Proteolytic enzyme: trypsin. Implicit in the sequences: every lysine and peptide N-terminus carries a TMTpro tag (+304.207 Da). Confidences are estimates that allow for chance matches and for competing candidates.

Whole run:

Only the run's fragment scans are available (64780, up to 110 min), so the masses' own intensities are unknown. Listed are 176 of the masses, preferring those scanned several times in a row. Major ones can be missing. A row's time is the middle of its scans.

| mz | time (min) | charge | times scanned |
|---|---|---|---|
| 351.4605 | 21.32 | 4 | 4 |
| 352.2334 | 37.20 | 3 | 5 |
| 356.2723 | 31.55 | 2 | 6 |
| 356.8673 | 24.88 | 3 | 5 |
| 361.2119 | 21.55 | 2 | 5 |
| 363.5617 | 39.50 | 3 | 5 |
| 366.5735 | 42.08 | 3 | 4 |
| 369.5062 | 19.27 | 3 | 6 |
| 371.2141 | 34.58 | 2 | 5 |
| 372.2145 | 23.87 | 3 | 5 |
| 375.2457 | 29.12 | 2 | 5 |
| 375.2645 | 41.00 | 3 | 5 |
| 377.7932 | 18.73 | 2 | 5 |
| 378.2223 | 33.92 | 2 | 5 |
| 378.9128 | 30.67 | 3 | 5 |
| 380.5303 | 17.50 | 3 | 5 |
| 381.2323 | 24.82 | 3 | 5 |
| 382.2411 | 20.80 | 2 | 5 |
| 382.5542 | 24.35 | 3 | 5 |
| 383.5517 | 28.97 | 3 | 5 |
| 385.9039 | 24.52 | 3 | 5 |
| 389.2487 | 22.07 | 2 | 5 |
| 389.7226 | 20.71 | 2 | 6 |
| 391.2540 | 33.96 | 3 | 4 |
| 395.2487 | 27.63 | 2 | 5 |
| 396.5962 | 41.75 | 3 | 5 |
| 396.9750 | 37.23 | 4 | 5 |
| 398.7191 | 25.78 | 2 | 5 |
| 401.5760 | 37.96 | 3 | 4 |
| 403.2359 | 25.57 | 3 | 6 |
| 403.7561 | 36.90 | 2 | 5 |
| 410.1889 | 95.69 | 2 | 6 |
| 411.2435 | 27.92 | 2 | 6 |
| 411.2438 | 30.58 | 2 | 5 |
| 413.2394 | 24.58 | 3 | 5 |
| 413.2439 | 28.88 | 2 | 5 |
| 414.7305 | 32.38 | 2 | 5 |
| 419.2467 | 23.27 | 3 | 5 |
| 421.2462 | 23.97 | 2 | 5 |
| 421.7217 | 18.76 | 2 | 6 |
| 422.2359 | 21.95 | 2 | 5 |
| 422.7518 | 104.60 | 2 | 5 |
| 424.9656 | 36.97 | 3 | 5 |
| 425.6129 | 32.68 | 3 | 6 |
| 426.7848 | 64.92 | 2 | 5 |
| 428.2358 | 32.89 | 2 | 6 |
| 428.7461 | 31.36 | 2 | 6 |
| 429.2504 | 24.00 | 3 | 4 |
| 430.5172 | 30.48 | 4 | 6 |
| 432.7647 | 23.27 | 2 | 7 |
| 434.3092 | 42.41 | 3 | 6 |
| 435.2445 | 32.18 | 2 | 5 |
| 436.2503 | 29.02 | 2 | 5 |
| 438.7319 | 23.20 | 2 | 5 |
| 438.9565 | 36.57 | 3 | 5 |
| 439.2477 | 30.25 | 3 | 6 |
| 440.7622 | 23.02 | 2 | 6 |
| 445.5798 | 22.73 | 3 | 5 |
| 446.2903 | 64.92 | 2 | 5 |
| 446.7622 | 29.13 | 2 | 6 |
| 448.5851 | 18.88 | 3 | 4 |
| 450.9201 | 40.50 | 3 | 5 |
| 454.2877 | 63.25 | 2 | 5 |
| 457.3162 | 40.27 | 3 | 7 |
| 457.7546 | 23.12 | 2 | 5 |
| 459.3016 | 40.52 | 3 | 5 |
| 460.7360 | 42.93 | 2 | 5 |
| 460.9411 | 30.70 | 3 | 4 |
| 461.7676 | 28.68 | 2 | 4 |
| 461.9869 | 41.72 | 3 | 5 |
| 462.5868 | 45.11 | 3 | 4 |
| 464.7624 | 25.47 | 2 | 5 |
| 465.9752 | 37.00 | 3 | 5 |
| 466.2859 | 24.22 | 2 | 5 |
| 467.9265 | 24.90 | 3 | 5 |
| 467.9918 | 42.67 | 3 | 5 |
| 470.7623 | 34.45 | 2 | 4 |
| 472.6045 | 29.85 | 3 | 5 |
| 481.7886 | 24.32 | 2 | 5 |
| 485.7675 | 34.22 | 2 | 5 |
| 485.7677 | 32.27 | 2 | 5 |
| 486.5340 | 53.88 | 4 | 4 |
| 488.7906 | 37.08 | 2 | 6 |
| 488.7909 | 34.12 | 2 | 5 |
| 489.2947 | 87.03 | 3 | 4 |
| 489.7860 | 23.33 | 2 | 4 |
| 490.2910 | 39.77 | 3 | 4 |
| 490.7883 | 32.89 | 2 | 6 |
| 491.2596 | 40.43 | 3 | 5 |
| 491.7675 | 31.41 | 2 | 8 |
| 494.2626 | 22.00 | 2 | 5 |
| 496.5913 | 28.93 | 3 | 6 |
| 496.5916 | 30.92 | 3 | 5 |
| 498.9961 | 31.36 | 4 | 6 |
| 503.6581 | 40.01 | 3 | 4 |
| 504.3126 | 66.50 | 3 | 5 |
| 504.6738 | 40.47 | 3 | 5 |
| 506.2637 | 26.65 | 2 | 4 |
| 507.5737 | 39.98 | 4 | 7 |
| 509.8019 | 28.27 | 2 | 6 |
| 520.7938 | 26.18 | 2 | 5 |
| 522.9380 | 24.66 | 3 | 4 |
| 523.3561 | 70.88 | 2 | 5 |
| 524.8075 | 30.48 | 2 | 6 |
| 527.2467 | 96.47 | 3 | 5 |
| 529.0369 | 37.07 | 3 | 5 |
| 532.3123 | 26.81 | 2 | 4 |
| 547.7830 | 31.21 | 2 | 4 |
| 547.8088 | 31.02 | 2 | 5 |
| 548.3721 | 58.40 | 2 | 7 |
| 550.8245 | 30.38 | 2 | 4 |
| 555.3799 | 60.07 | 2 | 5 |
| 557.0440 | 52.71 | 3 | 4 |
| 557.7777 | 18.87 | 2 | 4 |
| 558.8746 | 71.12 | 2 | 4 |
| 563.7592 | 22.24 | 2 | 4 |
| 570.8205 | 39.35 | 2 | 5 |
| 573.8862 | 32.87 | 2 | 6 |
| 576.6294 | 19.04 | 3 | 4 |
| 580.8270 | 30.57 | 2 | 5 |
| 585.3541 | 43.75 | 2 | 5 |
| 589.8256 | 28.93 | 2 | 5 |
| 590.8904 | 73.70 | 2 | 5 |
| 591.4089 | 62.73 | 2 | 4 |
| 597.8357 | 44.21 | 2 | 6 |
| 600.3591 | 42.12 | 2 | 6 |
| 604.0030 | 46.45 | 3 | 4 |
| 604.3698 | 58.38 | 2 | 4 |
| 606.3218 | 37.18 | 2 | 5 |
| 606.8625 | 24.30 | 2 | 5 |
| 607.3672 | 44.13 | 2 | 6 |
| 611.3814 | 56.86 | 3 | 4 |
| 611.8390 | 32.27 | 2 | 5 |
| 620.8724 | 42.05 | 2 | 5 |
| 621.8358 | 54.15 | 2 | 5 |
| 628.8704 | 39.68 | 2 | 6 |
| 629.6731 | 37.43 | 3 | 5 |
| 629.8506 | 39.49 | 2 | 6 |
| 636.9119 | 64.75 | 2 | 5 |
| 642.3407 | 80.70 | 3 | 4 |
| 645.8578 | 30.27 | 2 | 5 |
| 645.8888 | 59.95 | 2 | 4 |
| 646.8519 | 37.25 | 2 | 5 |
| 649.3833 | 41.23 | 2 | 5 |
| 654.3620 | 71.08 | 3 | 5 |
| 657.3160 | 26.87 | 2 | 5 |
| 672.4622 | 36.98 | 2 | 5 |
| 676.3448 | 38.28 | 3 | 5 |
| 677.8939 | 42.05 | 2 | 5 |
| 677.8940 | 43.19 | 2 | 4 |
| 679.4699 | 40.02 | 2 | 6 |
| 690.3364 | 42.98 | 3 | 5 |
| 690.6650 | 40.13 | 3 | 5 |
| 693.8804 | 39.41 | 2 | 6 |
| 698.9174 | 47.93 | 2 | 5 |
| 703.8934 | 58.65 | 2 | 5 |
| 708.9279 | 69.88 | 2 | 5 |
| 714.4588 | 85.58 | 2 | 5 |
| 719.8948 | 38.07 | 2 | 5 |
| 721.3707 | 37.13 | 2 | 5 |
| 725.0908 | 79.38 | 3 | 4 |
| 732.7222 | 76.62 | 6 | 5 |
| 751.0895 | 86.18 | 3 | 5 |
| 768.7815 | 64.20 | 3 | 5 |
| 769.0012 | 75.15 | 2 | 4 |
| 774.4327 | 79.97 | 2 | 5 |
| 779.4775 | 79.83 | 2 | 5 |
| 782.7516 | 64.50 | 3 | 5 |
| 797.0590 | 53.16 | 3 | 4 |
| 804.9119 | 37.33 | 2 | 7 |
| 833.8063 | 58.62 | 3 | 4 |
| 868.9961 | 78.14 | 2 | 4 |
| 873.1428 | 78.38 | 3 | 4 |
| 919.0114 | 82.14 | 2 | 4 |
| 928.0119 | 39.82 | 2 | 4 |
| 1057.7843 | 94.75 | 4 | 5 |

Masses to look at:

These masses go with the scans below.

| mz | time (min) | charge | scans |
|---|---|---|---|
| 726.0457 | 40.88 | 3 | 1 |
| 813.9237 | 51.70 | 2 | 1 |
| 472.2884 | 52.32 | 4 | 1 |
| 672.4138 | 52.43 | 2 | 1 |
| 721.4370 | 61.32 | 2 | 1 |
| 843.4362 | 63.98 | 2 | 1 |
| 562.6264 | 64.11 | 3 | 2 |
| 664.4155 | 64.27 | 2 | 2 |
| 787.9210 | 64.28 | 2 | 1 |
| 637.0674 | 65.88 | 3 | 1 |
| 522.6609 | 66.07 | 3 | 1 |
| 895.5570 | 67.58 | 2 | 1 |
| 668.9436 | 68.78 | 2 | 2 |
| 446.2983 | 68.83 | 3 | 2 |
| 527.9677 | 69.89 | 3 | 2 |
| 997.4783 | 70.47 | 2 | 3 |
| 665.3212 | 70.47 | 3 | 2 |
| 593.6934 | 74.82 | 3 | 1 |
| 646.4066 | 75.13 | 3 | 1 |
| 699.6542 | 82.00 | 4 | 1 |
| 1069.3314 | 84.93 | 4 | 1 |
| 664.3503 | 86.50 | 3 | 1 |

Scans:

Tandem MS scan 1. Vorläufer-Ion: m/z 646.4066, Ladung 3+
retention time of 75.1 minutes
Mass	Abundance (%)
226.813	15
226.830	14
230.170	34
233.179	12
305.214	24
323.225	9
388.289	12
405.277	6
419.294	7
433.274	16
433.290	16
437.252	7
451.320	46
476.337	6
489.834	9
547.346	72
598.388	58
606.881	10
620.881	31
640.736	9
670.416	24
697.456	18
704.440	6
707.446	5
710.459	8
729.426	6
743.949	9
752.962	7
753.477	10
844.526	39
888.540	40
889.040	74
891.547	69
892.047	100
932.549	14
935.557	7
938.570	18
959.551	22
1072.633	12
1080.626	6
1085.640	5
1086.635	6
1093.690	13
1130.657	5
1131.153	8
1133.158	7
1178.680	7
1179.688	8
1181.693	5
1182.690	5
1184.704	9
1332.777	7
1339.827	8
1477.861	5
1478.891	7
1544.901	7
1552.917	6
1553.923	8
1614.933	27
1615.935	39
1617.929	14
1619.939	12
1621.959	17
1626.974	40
Best candidate: QKIDFVFK - 0.99
Ions assigned: b4++ = 547.346, y2 = 598.388, y1 = 451.320, y4 = 844.526, b5++ = 620.881, intact tag = 305.214, b6++ = 670.416, y5 = 959.551, y3 = 697.456, b1 = 433.274, b2++ = 433.290, b4 = 1093.690, y6 = 1072.633, b3++ = 489.834, parent-NH3+++ = 640.736, b7++ = 743.949, b6 = 1339.827, a1 = 405.277

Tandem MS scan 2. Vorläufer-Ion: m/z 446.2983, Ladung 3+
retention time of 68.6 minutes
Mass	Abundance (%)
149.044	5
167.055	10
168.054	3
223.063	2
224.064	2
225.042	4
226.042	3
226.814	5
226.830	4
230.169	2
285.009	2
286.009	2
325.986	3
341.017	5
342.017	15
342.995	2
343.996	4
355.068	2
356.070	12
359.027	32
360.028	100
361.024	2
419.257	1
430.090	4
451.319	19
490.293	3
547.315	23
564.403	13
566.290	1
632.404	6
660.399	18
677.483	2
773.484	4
Best candidate: GGAGLLLK - 0.99
Ions assigned: b4 = 547.315, y1 = 451.319, b5 = 660.399, y2 = 564.403, a5 = 632.404, b6 = 773.484, b3 = 490.293, y3 = 677.483, b2 = 419.257

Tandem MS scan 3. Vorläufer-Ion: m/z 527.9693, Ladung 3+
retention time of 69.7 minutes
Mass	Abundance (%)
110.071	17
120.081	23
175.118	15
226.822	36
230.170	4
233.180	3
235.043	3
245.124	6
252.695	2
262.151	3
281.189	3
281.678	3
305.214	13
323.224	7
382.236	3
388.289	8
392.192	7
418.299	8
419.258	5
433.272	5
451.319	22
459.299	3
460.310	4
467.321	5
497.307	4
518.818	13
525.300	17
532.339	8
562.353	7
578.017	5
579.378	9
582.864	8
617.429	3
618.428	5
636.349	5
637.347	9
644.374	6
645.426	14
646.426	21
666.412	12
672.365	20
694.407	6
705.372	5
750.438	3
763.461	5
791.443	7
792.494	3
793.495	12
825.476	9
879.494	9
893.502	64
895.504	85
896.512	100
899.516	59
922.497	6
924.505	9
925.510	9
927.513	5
Best candidate: GYFFPSQK - 0.99
Ions assigned: y5-NH3 = 893.502, immonium F = 120.081, y1 = 451.319, b3 = 672.365, b2 = 525.300, intact tag = 305.214, y3 = 666.412, y2 = 579.378, y2-NH3 = 562.353, a3 = 644.374, y4 = 763.461, a2 = 497.307, y4++ = 382.236, y2-NH3++ = 281.678
Further peaks fit a co-eluting peptide: LGGIFSR, charge 2, m/z 527.32; its peaks: y1 = 175.118, y2 = 262.151, b3 = 532.339, y6 = 636.349, b4 = 645.426, b5 = 792.494

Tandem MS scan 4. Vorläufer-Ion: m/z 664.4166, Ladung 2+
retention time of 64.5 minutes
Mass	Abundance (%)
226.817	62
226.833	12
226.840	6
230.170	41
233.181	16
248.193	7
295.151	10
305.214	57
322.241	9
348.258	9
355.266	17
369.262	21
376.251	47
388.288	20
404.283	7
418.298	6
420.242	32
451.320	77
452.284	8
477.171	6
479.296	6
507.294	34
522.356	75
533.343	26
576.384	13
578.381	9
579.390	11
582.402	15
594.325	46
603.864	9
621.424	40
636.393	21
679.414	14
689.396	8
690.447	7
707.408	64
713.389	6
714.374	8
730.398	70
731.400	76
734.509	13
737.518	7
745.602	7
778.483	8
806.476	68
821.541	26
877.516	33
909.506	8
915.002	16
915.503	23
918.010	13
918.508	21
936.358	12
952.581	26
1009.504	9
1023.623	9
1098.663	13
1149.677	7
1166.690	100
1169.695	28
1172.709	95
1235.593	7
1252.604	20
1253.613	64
Best candidate: AMSLVAK - 0.99
Ions assigned: y1 = 451.320, y2 = 522.356, b5 = 806.476, b4 = 707.408, intact tag = 305.214, b1 = 376.251, b3 = 594.325, y3 = 621.424, b2 = 507.294, b6 = 877.516, y5 = 821.541, y6 = 952.581, a4 = 679.414, y4 = 734.509, a1 = 348.258, b4-H2O = 689.396, a5 = 778.483, a2 = 479.296

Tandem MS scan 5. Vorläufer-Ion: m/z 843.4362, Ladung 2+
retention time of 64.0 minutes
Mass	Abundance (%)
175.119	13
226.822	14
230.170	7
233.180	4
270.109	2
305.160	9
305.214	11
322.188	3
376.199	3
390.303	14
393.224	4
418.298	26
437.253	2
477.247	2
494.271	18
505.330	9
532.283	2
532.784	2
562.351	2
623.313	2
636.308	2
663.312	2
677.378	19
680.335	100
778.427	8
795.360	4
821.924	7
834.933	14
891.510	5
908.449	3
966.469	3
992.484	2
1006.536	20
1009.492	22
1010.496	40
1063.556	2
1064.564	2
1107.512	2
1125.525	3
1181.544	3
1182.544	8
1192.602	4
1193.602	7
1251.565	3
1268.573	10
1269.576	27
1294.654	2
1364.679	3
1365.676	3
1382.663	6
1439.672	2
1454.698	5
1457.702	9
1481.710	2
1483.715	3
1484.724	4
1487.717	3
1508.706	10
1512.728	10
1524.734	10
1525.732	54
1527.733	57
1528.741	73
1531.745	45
Best candidate: LSGDTLDGETAFR - 0.99
Ions assigned: y6 = 680.335, b1 = 418.298, y9 = 1009.492, b7 = 1006.536, b4 = 677.378, y4 = 494.271, a1 = 390.303, y1 = 175.119, intact tag = 305.214, y12 = 1268.573, y2-NH3 = 305.160, b2 = 505.330, b5 = 778.427, b6 = 891.510, y3 = 393.224, y7 = 795.360, b9 = 1192.602, y8 = 908.449, y11 = 1181.544, b11 M+1 = 1365.676, y2 = 322.188, y3-NH3 = 376.199, b11 = 1364.679, y4-NH3 = 477.247, y6-NH3 = 663.312, b8 M+1 = 1064.564, b3 = 562.351, b8 = 1063.556, y5 = 623.313

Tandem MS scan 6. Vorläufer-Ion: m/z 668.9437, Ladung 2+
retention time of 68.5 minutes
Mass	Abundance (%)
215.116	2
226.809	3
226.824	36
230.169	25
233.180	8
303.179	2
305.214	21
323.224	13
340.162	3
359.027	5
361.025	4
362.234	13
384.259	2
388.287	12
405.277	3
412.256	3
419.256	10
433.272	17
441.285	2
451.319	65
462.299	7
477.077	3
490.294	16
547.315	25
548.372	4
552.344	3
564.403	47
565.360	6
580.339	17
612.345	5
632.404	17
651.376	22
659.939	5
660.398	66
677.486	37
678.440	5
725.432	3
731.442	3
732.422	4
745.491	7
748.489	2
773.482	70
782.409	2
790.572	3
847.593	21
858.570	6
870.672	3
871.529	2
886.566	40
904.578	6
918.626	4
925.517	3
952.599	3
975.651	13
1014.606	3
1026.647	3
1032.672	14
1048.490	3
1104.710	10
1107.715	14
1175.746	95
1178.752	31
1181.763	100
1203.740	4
Same neutral mass as scan 2, in a different charge state and at about the same time. The peaks in common include that scan's b2, b3, b4, b5, b6, y1, y2 and y3.
Best candidate: GGAGLLLK - 0.99
Ions assigned: b6 = 773.482, b5 = 660.398, y1 = 451.319, y2 = 564.403, b7 = 886.566, y3 = 677.486, b4 = 547.315, y5 = 847.593, intact tag = 305.214, a5 = 632.404, b3 = 490.294, y7 = 975.651, b1 = 362.234, b2 = 419.256, a3 = 462.299, a6 = 745.491, a7 = 858.570, parent-H2O++ = 659.939, y6 = 918.626, y4 = 790.572

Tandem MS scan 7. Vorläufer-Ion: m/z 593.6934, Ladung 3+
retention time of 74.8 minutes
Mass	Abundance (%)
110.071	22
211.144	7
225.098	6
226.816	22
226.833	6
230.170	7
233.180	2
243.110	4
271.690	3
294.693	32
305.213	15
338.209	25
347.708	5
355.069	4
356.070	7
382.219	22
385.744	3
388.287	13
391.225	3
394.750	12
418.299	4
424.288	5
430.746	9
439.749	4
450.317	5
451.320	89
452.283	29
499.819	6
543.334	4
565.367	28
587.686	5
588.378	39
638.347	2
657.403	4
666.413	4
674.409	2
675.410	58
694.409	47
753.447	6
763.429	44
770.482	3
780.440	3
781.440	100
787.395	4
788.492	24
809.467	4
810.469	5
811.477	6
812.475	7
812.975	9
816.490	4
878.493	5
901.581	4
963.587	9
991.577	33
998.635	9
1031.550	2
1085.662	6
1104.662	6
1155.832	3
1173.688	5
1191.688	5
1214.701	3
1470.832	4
Best candidate: FLESPILSHK - 0.99
Ions assigned: b4 = 781.440, y1 = 451.320, y3 = 675.410, b3 = 694.409, b4-H2O = 763.429, y2 = 588.378, b6 = 991.577, y2++ = 294.693, b1 = 452.283, b2 = 565.367, y3++ = 338.209, y4 = 788.492, immonium H = 110.071, intact tag = 305.213, y4++ = 394.750, y6 = 998.635, a6 = 963.587, internal-PI = 211.144, internal-SH = 225.098, a4 = 753.447, b7 = 1104.662, y7 = 1085.662, y6++ = 499.819, b8 = 1191.688, b5 = 878.493, a1 = 424.288, b8-H2O = 1173.688, parent-H2O+++ = 587.686, y3-H2O = 657.403, y7++ = 543.334, y5 = 901.581, a3 = 666.413, y4-H2O++ = 385.744, y4-H2O = 770.482, y8 = 1214.701

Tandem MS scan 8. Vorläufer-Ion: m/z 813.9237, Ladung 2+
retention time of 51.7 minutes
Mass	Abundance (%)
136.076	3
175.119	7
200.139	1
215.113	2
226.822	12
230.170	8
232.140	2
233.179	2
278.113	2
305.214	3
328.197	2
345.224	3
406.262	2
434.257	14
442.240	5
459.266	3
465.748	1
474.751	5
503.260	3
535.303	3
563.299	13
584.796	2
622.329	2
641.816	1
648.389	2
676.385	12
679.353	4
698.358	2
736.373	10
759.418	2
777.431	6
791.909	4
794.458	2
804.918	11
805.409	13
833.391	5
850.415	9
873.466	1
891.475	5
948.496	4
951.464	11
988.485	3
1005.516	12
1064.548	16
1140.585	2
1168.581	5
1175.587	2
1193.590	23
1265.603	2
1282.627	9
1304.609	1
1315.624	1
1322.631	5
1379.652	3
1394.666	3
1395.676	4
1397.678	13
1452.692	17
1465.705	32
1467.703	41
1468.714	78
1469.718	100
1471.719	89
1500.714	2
Best candidate: EELTNGGYNIGR - 0.99
Ions assigned: y11 = 1193.590, y10 = 1064.548, b1 = 434.257, b2 = 563.299, parent-NH3++ = 805.409, b3 = 676.385, b7 = 1005.516, parent-H2O++ = 804.918, y9 = 951.464, y7 = 736.373, b9 = 1282.627, y8 = 850.415, y1 = 175.119, b4 = 777.431, y4-NH3 = 442.240, b5 = 891.475, y8-NH3 = 833.391, b8 = 1168.581, y6 = 679.353, b6 = 948.496, immonium Y = 136.076, y3 = 345.224, a2 = 535.303, intact tag = 305.214, b7-NH3 = 988.485, y4 = 459.266, y5 = 622.329, a8 = 1140.585, internal-GGY = 278.113, y2 = 232.140, y3-NH3 = 328.197, b4-H2O = 759.418, b9-NH3 = 1265.603, a1 = 406.262, y11-H2O = 1175.587, a3 = 648.389, y2-NH3 = 215.113, b5-H2O = 873.466

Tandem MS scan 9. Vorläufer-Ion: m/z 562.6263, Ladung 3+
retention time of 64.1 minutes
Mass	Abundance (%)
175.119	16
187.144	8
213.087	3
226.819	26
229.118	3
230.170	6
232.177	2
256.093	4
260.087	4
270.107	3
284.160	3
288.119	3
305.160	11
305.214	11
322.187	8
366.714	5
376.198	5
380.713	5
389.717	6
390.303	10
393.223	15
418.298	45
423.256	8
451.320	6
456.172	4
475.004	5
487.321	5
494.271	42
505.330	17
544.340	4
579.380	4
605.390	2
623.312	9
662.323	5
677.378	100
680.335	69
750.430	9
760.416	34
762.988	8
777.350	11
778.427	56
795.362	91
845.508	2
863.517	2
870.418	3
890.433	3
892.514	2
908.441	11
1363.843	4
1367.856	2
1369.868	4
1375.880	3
Same neutral mass as scan 5, at another charge and at about the same time. Recurring here: scan 5's y1, y2, y3, y4, y5, y6, y7 and y8.
Best candidate: LSGDTLDGETAFR - 0.99
Ions assigned: b4 = 677.378, y7 = 795.362, y6 = 680.335, b5 = 778.427, b1 = 418.298, y4 = 494.271, b5-H2O = 760.416, b2 = 505.330, y1 = 175.119, y3 = 393.223, intact tag = 305.214, y7-H2O = 777.350, y8 = 908.441, y2-NH3 = 305.160, a1 = 390.303, a5 = 750.430, y5 = 623.312, y2 = 322.187, y3-NH3 = 376.198, y6-H2O = 662.323, b2-H2O = 487.321, internal-SGD = 260.087, b3-H2O = 544.340, internal-LD = 229.118, y8-H2O = 890.433, internal-GET = 288.119, internal-GET-H2O = 270.107

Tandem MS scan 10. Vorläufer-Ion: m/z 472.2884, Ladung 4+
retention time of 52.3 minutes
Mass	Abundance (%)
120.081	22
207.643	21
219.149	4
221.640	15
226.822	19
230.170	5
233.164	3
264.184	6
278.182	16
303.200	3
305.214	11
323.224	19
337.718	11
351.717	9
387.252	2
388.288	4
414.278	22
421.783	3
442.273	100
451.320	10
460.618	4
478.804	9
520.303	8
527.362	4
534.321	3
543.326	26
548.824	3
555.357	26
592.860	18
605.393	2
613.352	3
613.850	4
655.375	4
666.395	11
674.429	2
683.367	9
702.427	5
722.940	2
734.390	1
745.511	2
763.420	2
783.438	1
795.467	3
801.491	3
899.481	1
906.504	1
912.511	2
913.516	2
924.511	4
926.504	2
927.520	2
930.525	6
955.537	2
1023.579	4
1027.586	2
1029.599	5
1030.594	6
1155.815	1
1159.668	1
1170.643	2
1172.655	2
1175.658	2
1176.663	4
Best candidate: unidentified

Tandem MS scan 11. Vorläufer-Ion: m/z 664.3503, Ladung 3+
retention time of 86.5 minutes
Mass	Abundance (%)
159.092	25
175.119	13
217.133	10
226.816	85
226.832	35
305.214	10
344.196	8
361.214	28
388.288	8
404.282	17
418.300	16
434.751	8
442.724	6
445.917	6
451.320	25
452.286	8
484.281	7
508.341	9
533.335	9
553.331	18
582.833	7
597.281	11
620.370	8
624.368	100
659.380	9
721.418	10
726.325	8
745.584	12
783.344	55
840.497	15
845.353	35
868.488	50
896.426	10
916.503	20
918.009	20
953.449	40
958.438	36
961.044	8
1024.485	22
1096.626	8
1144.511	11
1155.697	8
Best candidate: TFAPFVAGIGEMQYR - 0.99
Ions assigned: b3 = 624.368, y6 = 783.344, b5 = 868.488, y8 = 953.449, y9 = 1024.485, b2 = 553.331, a5 = 840.497, y1 = 175.119, y4 = 597.281, b4 = 721.418, intact tag = 305.214, y7 = 896.426, y5 = 726.325, internal-PFV = 344.196

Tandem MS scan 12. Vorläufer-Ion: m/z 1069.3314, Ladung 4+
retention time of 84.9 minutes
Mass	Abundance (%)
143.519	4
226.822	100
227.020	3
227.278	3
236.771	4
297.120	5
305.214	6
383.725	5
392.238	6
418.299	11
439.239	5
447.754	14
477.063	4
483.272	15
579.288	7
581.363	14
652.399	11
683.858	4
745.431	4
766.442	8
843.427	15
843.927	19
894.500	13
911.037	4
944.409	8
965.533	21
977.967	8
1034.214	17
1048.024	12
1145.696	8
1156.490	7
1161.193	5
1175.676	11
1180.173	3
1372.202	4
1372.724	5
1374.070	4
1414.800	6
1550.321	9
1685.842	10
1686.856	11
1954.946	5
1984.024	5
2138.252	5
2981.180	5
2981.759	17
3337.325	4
Best candidate: LYANQAPIPFLNGALKPGDPKPDYSDFQER - 0.90
Ions assigned: b6 = 965.533, y11++ M+1 = 843.927, y11++ = 843.427, b2 = 581.363, b5 = 894.500, y11 M+1 = 1686.856, b8 = 1175.676, b3 = 652.399, b1 = 418.299, y11 = 1685.842, y22++ = 1550.321, y14++ = 977.967, b4 = 766.442, y7 = 944.409, y4 = 579.288, y9 = 1156.490, intact tag = 305.214, y14 = 1954.946

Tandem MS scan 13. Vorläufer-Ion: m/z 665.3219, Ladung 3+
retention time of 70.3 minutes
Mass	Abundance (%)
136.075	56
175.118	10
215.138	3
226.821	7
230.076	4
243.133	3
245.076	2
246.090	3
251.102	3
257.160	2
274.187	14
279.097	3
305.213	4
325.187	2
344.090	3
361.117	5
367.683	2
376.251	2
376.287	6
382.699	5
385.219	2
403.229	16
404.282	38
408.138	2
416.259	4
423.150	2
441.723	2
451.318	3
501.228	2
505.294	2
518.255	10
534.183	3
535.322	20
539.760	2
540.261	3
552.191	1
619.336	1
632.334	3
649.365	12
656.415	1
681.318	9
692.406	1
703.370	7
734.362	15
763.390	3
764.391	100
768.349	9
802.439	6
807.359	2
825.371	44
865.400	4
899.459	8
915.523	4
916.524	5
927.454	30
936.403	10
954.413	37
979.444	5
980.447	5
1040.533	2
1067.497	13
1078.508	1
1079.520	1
Best candidate: VMNDYLEGSYDEVR - 0.99
Ions assigned: b4 = 764.391, immonium Y = 136.075, y7 = 825.371, b1 = 404.282, y8 = 954.413, b5 = 927.454, b2 = 535.322, y3 = 403.229, y2 = 274.187, y9 = 1067.497, b3 = 649.365, y1 = 175.118, y4 = 518.255, y8-H2O = 936.403, y6 = 768.349, y5 = 681.318, a5 = 899.459, a1 = 376.287, internal-MND = 361.117, internal-ND = 230.076, intact tag = 305.213, internal-DY = 279.097, internal-LE = 243.133, internal-MN = 246.090, b3-NH3 = 632.334, internal-SY = 251.102, internal-LE-CO = 215.138, b6 = 1040.533, y7-H2O = 807.359, y2-NH3 = 257.160, internal-DE = 245.076, y4-NH3 = 501.228, internal-YDE = 408.138, y3-H2O = 385.219, internal-GSYD = 423.150
Further peaks fit a co-eluting peptide: AENDMNVLVATDVAAR, charge 3, m/z 665.02; its peaks: y4 = 416.259, b2 = 505.294, b3 = 619.336, y7 = 703.370, b4 = 734.362, y8 = 802.439, b5 = 865.400, y9 = 915.523, b6 = 979.444, b7 = 1078.508

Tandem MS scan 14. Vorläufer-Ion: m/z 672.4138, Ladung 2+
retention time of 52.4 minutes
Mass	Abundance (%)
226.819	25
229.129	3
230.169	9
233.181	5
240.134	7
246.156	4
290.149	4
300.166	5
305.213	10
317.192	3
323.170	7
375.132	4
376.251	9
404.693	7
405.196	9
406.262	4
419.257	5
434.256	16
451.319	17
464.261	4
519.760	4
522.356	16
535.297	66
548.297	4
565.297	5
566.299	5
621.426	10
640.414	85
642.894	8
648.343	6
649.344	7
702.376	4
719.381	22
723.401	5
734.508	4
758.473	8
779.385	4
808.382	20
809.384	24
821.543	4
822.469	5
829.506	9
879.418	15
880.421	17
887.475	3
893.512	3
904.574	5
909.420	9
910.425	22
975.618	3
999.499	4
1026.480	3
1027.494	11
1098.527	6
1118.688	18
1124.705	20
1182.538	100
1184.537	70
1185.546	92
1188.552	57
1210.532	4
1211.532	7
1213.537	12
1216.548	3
Against scan 4, the neutral mass is about 15.99 Da heavier. Shared peaks include scan 4's b1, y1, y2, y3, y4 and y5. Moved by the same mass: scan 4's b4 to 723.401, b5 to 822.469, b6 to 893.512.
Best candidate: AM(+15.99)SLVAK - 0.90
Ions assigned: parent-CH4SO++ = 640.414, y1 = 451.319, y2 = 522.356, y3 = 621.426, intact tag = 305.213, b6-CH4SO = 829.506, b1 = 376.251, b5-CH4SO = 758.473, b4 = 723.401, b5 = 822.469, y6-CH4SO = 904.574, y4 = 734.508, y5 = 821.543, b6 = 893.512
Further peaks fit a co-eluting peptide: EMQDAFAAR, charge 2, m/z 671.84; its peaks: y2 = 246.156, y3 = 317.192, y4 = 464.261, y5 = 535.297, b2 = 565.297, b4 = 808.382, b5 = 879.418, y8 = 909.420, b6 = 1026.480

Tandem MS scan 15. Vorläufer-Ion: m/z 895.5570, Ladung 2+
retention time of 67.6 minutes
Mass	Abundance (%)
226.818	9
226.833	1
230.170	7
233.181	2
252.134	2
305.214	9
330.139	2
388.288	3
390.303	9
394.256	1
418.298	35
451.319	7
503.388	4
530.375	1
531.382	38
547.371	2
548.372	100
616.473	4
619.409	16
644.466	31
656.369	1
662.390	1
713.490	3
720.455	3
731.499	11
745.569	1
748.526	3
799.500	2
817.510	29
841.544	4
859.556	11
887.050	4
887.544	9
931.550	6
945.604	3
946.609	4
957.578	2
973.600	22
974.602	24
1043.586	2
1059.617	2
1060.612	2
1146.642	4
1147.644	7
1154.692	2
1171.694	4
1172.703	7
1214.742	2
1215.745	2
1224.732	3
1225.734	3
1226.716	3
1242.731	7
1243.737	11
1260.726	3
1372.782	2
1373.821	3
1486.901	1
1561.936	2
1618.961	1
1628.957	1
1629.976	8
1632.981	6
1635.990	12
Best candidate: LLISQNPTAPK - 0.99
Ions assigned: y2 = 548.372, b2 = 531.382, b1 = 418.298, b3 = 644.466, y5 = 817.510, b6 M+1 = 974.602, b6 = 973.600, y3 = 619.409, b4 = 731.499, b5 = 859.556, a1 = 390.303, intact tag = 305.214, y1 = 451.319, b9 = 1242.731, y6 = 931.550, b8 = 1171.694, a3 = 616.473, b5-H2O = 841.544, y8 = 1146.642, a6 M+1 = 946.609, a2 = 503.388, a6 = 945.604, y4 = 720.455, b4-H2O = 713.490, b9-H2O M+1 = 1225.734, b9-H2O = 1224.732, y5-H2O = 799.500, y7 M+1 = 1060.612, y7 = 1059.617, internal-SQN = 330.139, a9 = 1214.742

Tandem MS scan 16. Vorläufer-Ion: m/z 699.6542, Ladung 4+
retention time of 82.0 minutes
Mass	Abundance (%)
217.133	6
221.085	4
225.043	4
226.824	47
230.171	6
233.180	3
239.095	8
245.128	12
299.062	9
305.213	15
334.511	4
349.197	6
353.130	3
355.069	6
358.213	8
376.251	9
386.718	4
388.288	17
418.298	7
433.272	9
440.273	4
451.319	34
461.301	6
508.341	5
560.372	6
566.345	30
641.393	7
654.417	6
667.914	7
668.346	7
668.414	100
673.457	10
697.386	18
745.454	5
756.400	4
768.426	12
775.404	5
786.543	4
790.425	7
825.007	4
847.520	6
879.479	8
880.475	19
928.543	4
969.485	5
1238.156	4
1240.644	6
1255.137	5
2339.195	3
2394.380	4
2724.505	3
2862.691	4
Best candidate: QVGSNIKPFLYTAAMDK - 0.99
Ions assigned: b7++ = 668.414, y1 = 451.319, y2 = 566.345, y3 = 697.386, intact tag = 305.213, internal-PF = 245.128, y4 = 768.426, b1 = 433.272, internal-PFL = 358.213, y3++ = 349.197, internal-PF-CO = 217.133, b11++ = 928.543

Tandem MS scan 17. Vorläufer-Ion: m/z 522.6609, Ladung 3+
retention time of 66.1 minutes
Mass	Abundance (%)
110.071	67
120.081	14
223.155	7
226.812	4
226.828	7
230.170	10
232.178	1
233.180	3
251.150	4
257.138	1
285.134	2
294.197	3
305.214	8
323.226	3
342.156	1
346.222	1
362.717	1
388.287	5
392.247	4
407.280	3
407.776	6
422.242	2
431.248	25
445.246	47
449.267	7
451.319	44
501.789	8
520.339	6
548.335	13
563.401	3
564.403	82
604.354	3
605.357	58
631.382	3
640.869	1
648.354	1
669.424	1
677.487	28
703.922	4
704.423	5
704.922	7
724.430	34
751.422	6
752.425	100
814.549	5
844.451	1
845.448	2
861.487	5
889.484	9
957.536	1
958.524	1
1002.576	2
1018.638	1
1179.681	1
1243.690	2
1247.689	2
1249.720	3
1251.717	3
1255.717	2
Best candidate: SGVGFHILK - 0.99
Ions assigned: b5 = 752.425, y2 = 564.403, immonium H = 110.071, b4 = 605.357, b6++ = 445.246, y1 = 451.319, a5 = 724.430, y3 = 677.487, immonium F = 120.081, b3 = 548.335, b6 = 889.484, intact tag = 305.214, b7++ = 501.789, internal-HI-CO = 223.155, b2 = 449.267, y4++ = 407.776, a3 = 520.339, y4 = 814.549, a6 = 861.487, internal-HI = 251.150, b1 = 392.247, internal-FH = 285.134, b7 = 1002.576, y6 = 1018.638, internal-GFH = 342.156, internal-FH-CO = 257.138

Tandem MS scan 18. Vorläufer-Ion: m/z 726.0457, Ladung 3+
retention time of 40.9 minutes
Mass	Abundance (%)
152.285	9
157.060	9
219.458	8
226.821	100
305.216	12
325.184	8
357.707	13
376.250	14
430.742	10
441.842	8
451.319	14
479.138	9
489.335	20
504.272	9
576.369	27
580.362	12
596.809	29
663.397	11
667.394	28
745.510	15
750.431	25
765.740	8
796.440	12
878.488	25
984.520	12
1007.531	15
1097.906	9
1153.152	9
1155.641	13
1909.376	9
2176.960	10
Best candidate: AISSSQENASTESKQ(+0.98) - 0.99
Ions assigned: y3 = 667.394, b3 = 576.369, b6 = 878.488, b5 = 750.431, b2 = 489.335, b7 = 1007.531, b1 = 376.250, y6 = 984.520, y4 = 796.440, intact tag = 305.216, y2 = 580.362, b4 = 663.397

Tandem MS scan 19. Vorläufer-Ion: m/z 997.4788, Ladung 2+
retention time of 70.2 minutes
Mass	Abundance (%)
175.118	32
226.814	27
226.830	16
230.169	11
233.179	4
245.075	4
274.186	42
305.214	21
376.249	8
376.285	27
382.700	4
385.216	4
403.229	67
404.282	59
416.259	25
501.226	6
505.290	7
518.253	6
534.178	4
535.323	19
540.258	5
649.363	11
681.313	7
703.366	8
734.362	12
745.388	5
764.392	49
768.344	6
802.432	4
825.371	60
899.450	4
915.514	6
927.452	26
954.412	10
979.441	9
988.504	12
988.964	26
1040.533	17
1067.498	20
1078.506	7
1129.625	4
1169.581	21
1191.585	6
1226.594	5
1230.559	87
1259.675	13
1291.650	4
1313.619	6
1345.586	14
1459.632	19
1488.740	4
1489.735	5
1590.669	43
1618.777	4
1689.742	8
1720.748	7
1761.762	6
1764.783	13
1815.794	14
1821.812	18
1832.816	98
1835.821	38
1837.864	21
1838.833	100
The same neutral mass as scan 13, in a different charge state and at about the same time. Shared peaks include scan 13's y2, y3, y4, y5, y6, y7, y8 and y9.
Best candidate: VMNDYLEGSYDEVR - 0.99
Ions assigned: y10 = 1230.559, y3 = 403.229, y7 = 825.371, b1 = 404.282, b4 = 764.392, y13 = 1590.669, y2 = 274.186, y1 = 175.118, a1 = 376.285, b5 = 927.452, parent-NH3++ = 988.964, intact tag = 305.214, b7 = 1169.581, y9 = 1067.498, y12 = 1459.632, b2 = 535.323, b6 = 1040.533, y11 = 1345.586, b3 = 649.363, y8 = 954.412, y5 = 681.313, b12 = 1720.748, y6 = 768.344, y4-NH3 = 501.226, y4 = 518.253, b8 = 1226.594, internal-DE = 245.075, y3-H2O = 385.216
Further peaks fit a co-eluting peptide: AENDMNVLVATDVAAR, charge 2, m/z 997.02; its peaks: y4 = 416.259, b2 = 505.290, y7 = 703.366, b4 = 734.362, b6 = 979.441, b7 = 1078.506, y12 = 1259.675, y14 = 1488.740

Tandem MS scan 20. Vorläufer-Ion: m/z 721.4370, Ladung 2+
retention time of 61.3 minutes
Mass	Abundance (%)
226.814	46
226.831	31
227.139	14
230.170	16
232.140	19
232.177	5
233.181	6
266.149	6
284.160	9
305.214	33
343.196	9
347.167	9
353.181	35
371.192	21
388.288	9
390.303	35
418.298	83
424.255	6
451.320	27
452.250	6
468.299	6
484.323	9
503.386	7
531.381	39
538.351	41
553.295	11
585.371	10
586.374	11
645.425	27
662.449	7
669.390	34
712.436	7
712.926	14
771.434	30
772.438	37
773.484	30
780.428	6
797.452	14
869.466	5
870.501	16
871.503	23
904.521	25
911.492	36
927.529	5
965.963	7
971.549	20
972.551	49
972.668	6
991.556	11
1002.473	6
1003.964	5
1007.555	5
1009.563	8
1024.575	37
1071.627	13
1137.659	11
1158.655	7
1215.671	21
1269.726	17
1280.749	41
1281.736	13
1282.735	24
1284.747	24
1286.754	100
Best candidate: LINQMSK - 0.99
Ions assigned: b1 = 418.298, y2 = 538.351, b2 = 531.381, y6 = 1024.575, y5 = 911.492, a1 = 390.303, y3 = 669.390, intact tag = 305.214, b4 = 773.484, b3 = 645.425, y1 = 451.320, b5 = 904.521, y4 = 797.452, parent-NH3++ = 712.926, b6 = 991.556, a2 = 503.386, parent-H2O++ = 712.436, y4-NH3 = 780.428, y6-NH3 = 1007.555

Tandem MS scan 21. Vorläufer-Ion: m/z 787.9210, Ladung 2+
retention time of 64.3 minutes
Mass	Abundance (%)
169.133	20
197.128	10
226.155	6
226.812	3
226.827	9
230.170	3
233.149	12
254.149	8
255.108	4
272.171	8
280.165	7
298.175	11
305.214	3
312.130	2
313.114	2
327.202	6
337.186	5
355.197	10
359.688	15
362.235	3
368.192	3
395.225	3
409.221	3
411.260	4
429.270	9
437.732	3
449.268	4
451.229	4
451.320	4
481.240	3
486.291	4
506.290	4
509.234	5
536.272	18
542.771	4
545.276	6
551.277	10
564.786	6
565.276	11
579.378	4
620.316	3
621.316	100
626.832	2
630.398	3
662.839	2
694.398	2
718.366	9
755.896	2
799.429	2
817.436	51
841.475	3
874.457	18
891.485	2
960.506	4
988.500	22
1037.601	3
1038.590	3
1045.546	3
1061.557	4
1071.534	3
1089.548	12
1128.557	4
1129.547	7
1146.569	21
Best candidate: GSGDPVGNTGPVTI - 0.99
Ions assigned: b4 = 621.316, b6 = 817.436, b8 = 988.500, b10 = 1146.569, internal-PV-CO = 169.133, b7 = 874.457, y2 = 233.149, b9 = 1089.548, internal-PVT = 298.175, internal-PV = 197.128, internal-TGPV = 355.197, b5 = 718.366, y4 = 429.270, internal-PVG = 254.149, b10-NH3 = 1129.547, internal-PVT-H2O = 280.165, y5 = 486.291, a9 = 1061.557, b2 = 449.268, y4-H2O = 411.260, b10-H2O = 1128.557, a8 = 960.506, b3 = 506.290, b1 = 362.235, b9-H2O = 1071.534, internal-PVGN = 368.192, intact tag = 305.214, b6-H2O = 799.429

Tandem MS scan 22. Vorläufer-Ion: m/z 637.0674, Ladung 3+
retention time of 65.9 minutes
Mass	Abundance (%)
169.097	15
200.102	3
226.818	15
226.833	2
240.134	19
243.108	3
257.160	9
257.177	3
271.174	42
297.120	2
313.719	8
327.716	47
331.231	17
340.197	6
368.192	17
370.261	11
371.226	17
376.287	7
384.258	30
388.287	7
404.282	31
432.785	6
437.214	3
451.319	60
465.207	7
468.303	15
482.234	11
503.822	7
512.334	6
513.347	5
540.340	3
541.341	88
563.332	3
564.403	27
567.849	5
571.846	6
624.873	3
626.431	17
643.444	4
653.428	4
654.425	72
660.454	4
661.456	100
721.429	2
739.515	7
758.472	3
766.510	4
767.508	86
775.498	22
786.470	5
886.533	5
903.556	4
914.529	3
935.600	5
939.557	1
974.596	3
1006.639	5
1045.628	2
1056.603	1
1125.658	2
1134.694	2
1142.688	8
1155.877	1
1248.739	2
Best candidate: VHIIPAAQNPLK - 0.99
Ions assigned: y3 = 661.456, b2 = 541.341, b4 = 767.508, b3 = 654.425, y1 = 451.319, b3++ = 327.716, b2++ = 271.174, b1 = 404.282, b4++ = 384.258, y2 = 564.403, y4 = 775.498, internal-PAA = 240.134, internal-PAAQ = 368.192, y3++ = 331.231, a3 = 626.431, internal-PA = 169.097, b6++ = 468.303, internal-PAAQN = 482.234, y8 = 1142.688, a4 = 739.515, b7++ = 503.822, a1 = 376.287, b5++ = 432.785, y8++ = 571.846, b6 = 935.600, b7 = 1006.639, y5-NH3 = 886.533, b8++ = 567.849, a2 = 513.347, y5 = 903.556, y3-H2O = 643.444, internal-AQ = 200.102, y8-NH3++ = 563.332, b9++ = 624.873, y6 = 974.596, internal-QN = 243.108, y4-NH3 = 758.472, y8-NH3 = 1125.658, b9 = 1248.739, b11-NH3++ = 721.429, b8 = 1134.694, y7 = 1045.628

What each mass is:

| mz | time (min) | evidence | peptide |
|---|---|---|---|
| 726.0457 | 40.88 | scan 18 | AISSSQENASTESKQ(+0.98) |
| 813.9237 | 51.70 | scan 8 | EELTNGGYNIGR |
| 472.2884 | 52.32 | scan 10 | unlabelled |
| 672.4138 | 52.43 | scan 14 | AM(+15.99)SLVAK |
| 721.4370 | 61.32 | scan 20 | LINQMSK |
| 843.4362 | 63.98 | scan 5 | LSGDTLDGETAFR |
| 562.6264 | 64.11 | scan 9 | LSGDTLDGETAFR |
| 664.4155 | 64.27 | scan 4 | AMSLVAK |
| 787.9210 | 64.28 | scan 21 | GSGDPVGNTGPVTI |
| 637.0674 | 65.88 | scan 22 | VHIIPAAQNPLK |
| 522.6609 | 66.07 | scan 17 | SGVGFHILK |
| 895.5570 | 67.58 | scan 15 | LLISQNPTAPK |
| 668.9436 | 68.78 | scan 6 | GGAGLLLK |
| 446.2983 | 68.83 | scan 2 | GGAGLLLK |
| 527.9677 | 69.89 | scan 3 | GYFFPSQK |
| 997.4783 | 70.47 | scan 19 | VMNDYLEGSYDEVR |
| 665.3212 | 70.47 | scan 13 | VMNDYLEGSYDEVR |
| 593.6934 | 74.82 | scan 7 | FLESPILSHK |
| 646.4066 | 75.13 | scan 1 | QKIDFVFK |
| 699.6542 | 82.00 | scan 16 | QVGSNIKPFLYTAAMDK |
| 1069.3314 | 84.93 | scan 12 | LYANQAPIPFLNGALKPGDPKPDYSDFQER |
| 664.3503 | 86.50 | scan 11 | TFAPFVAGIGEMQYR |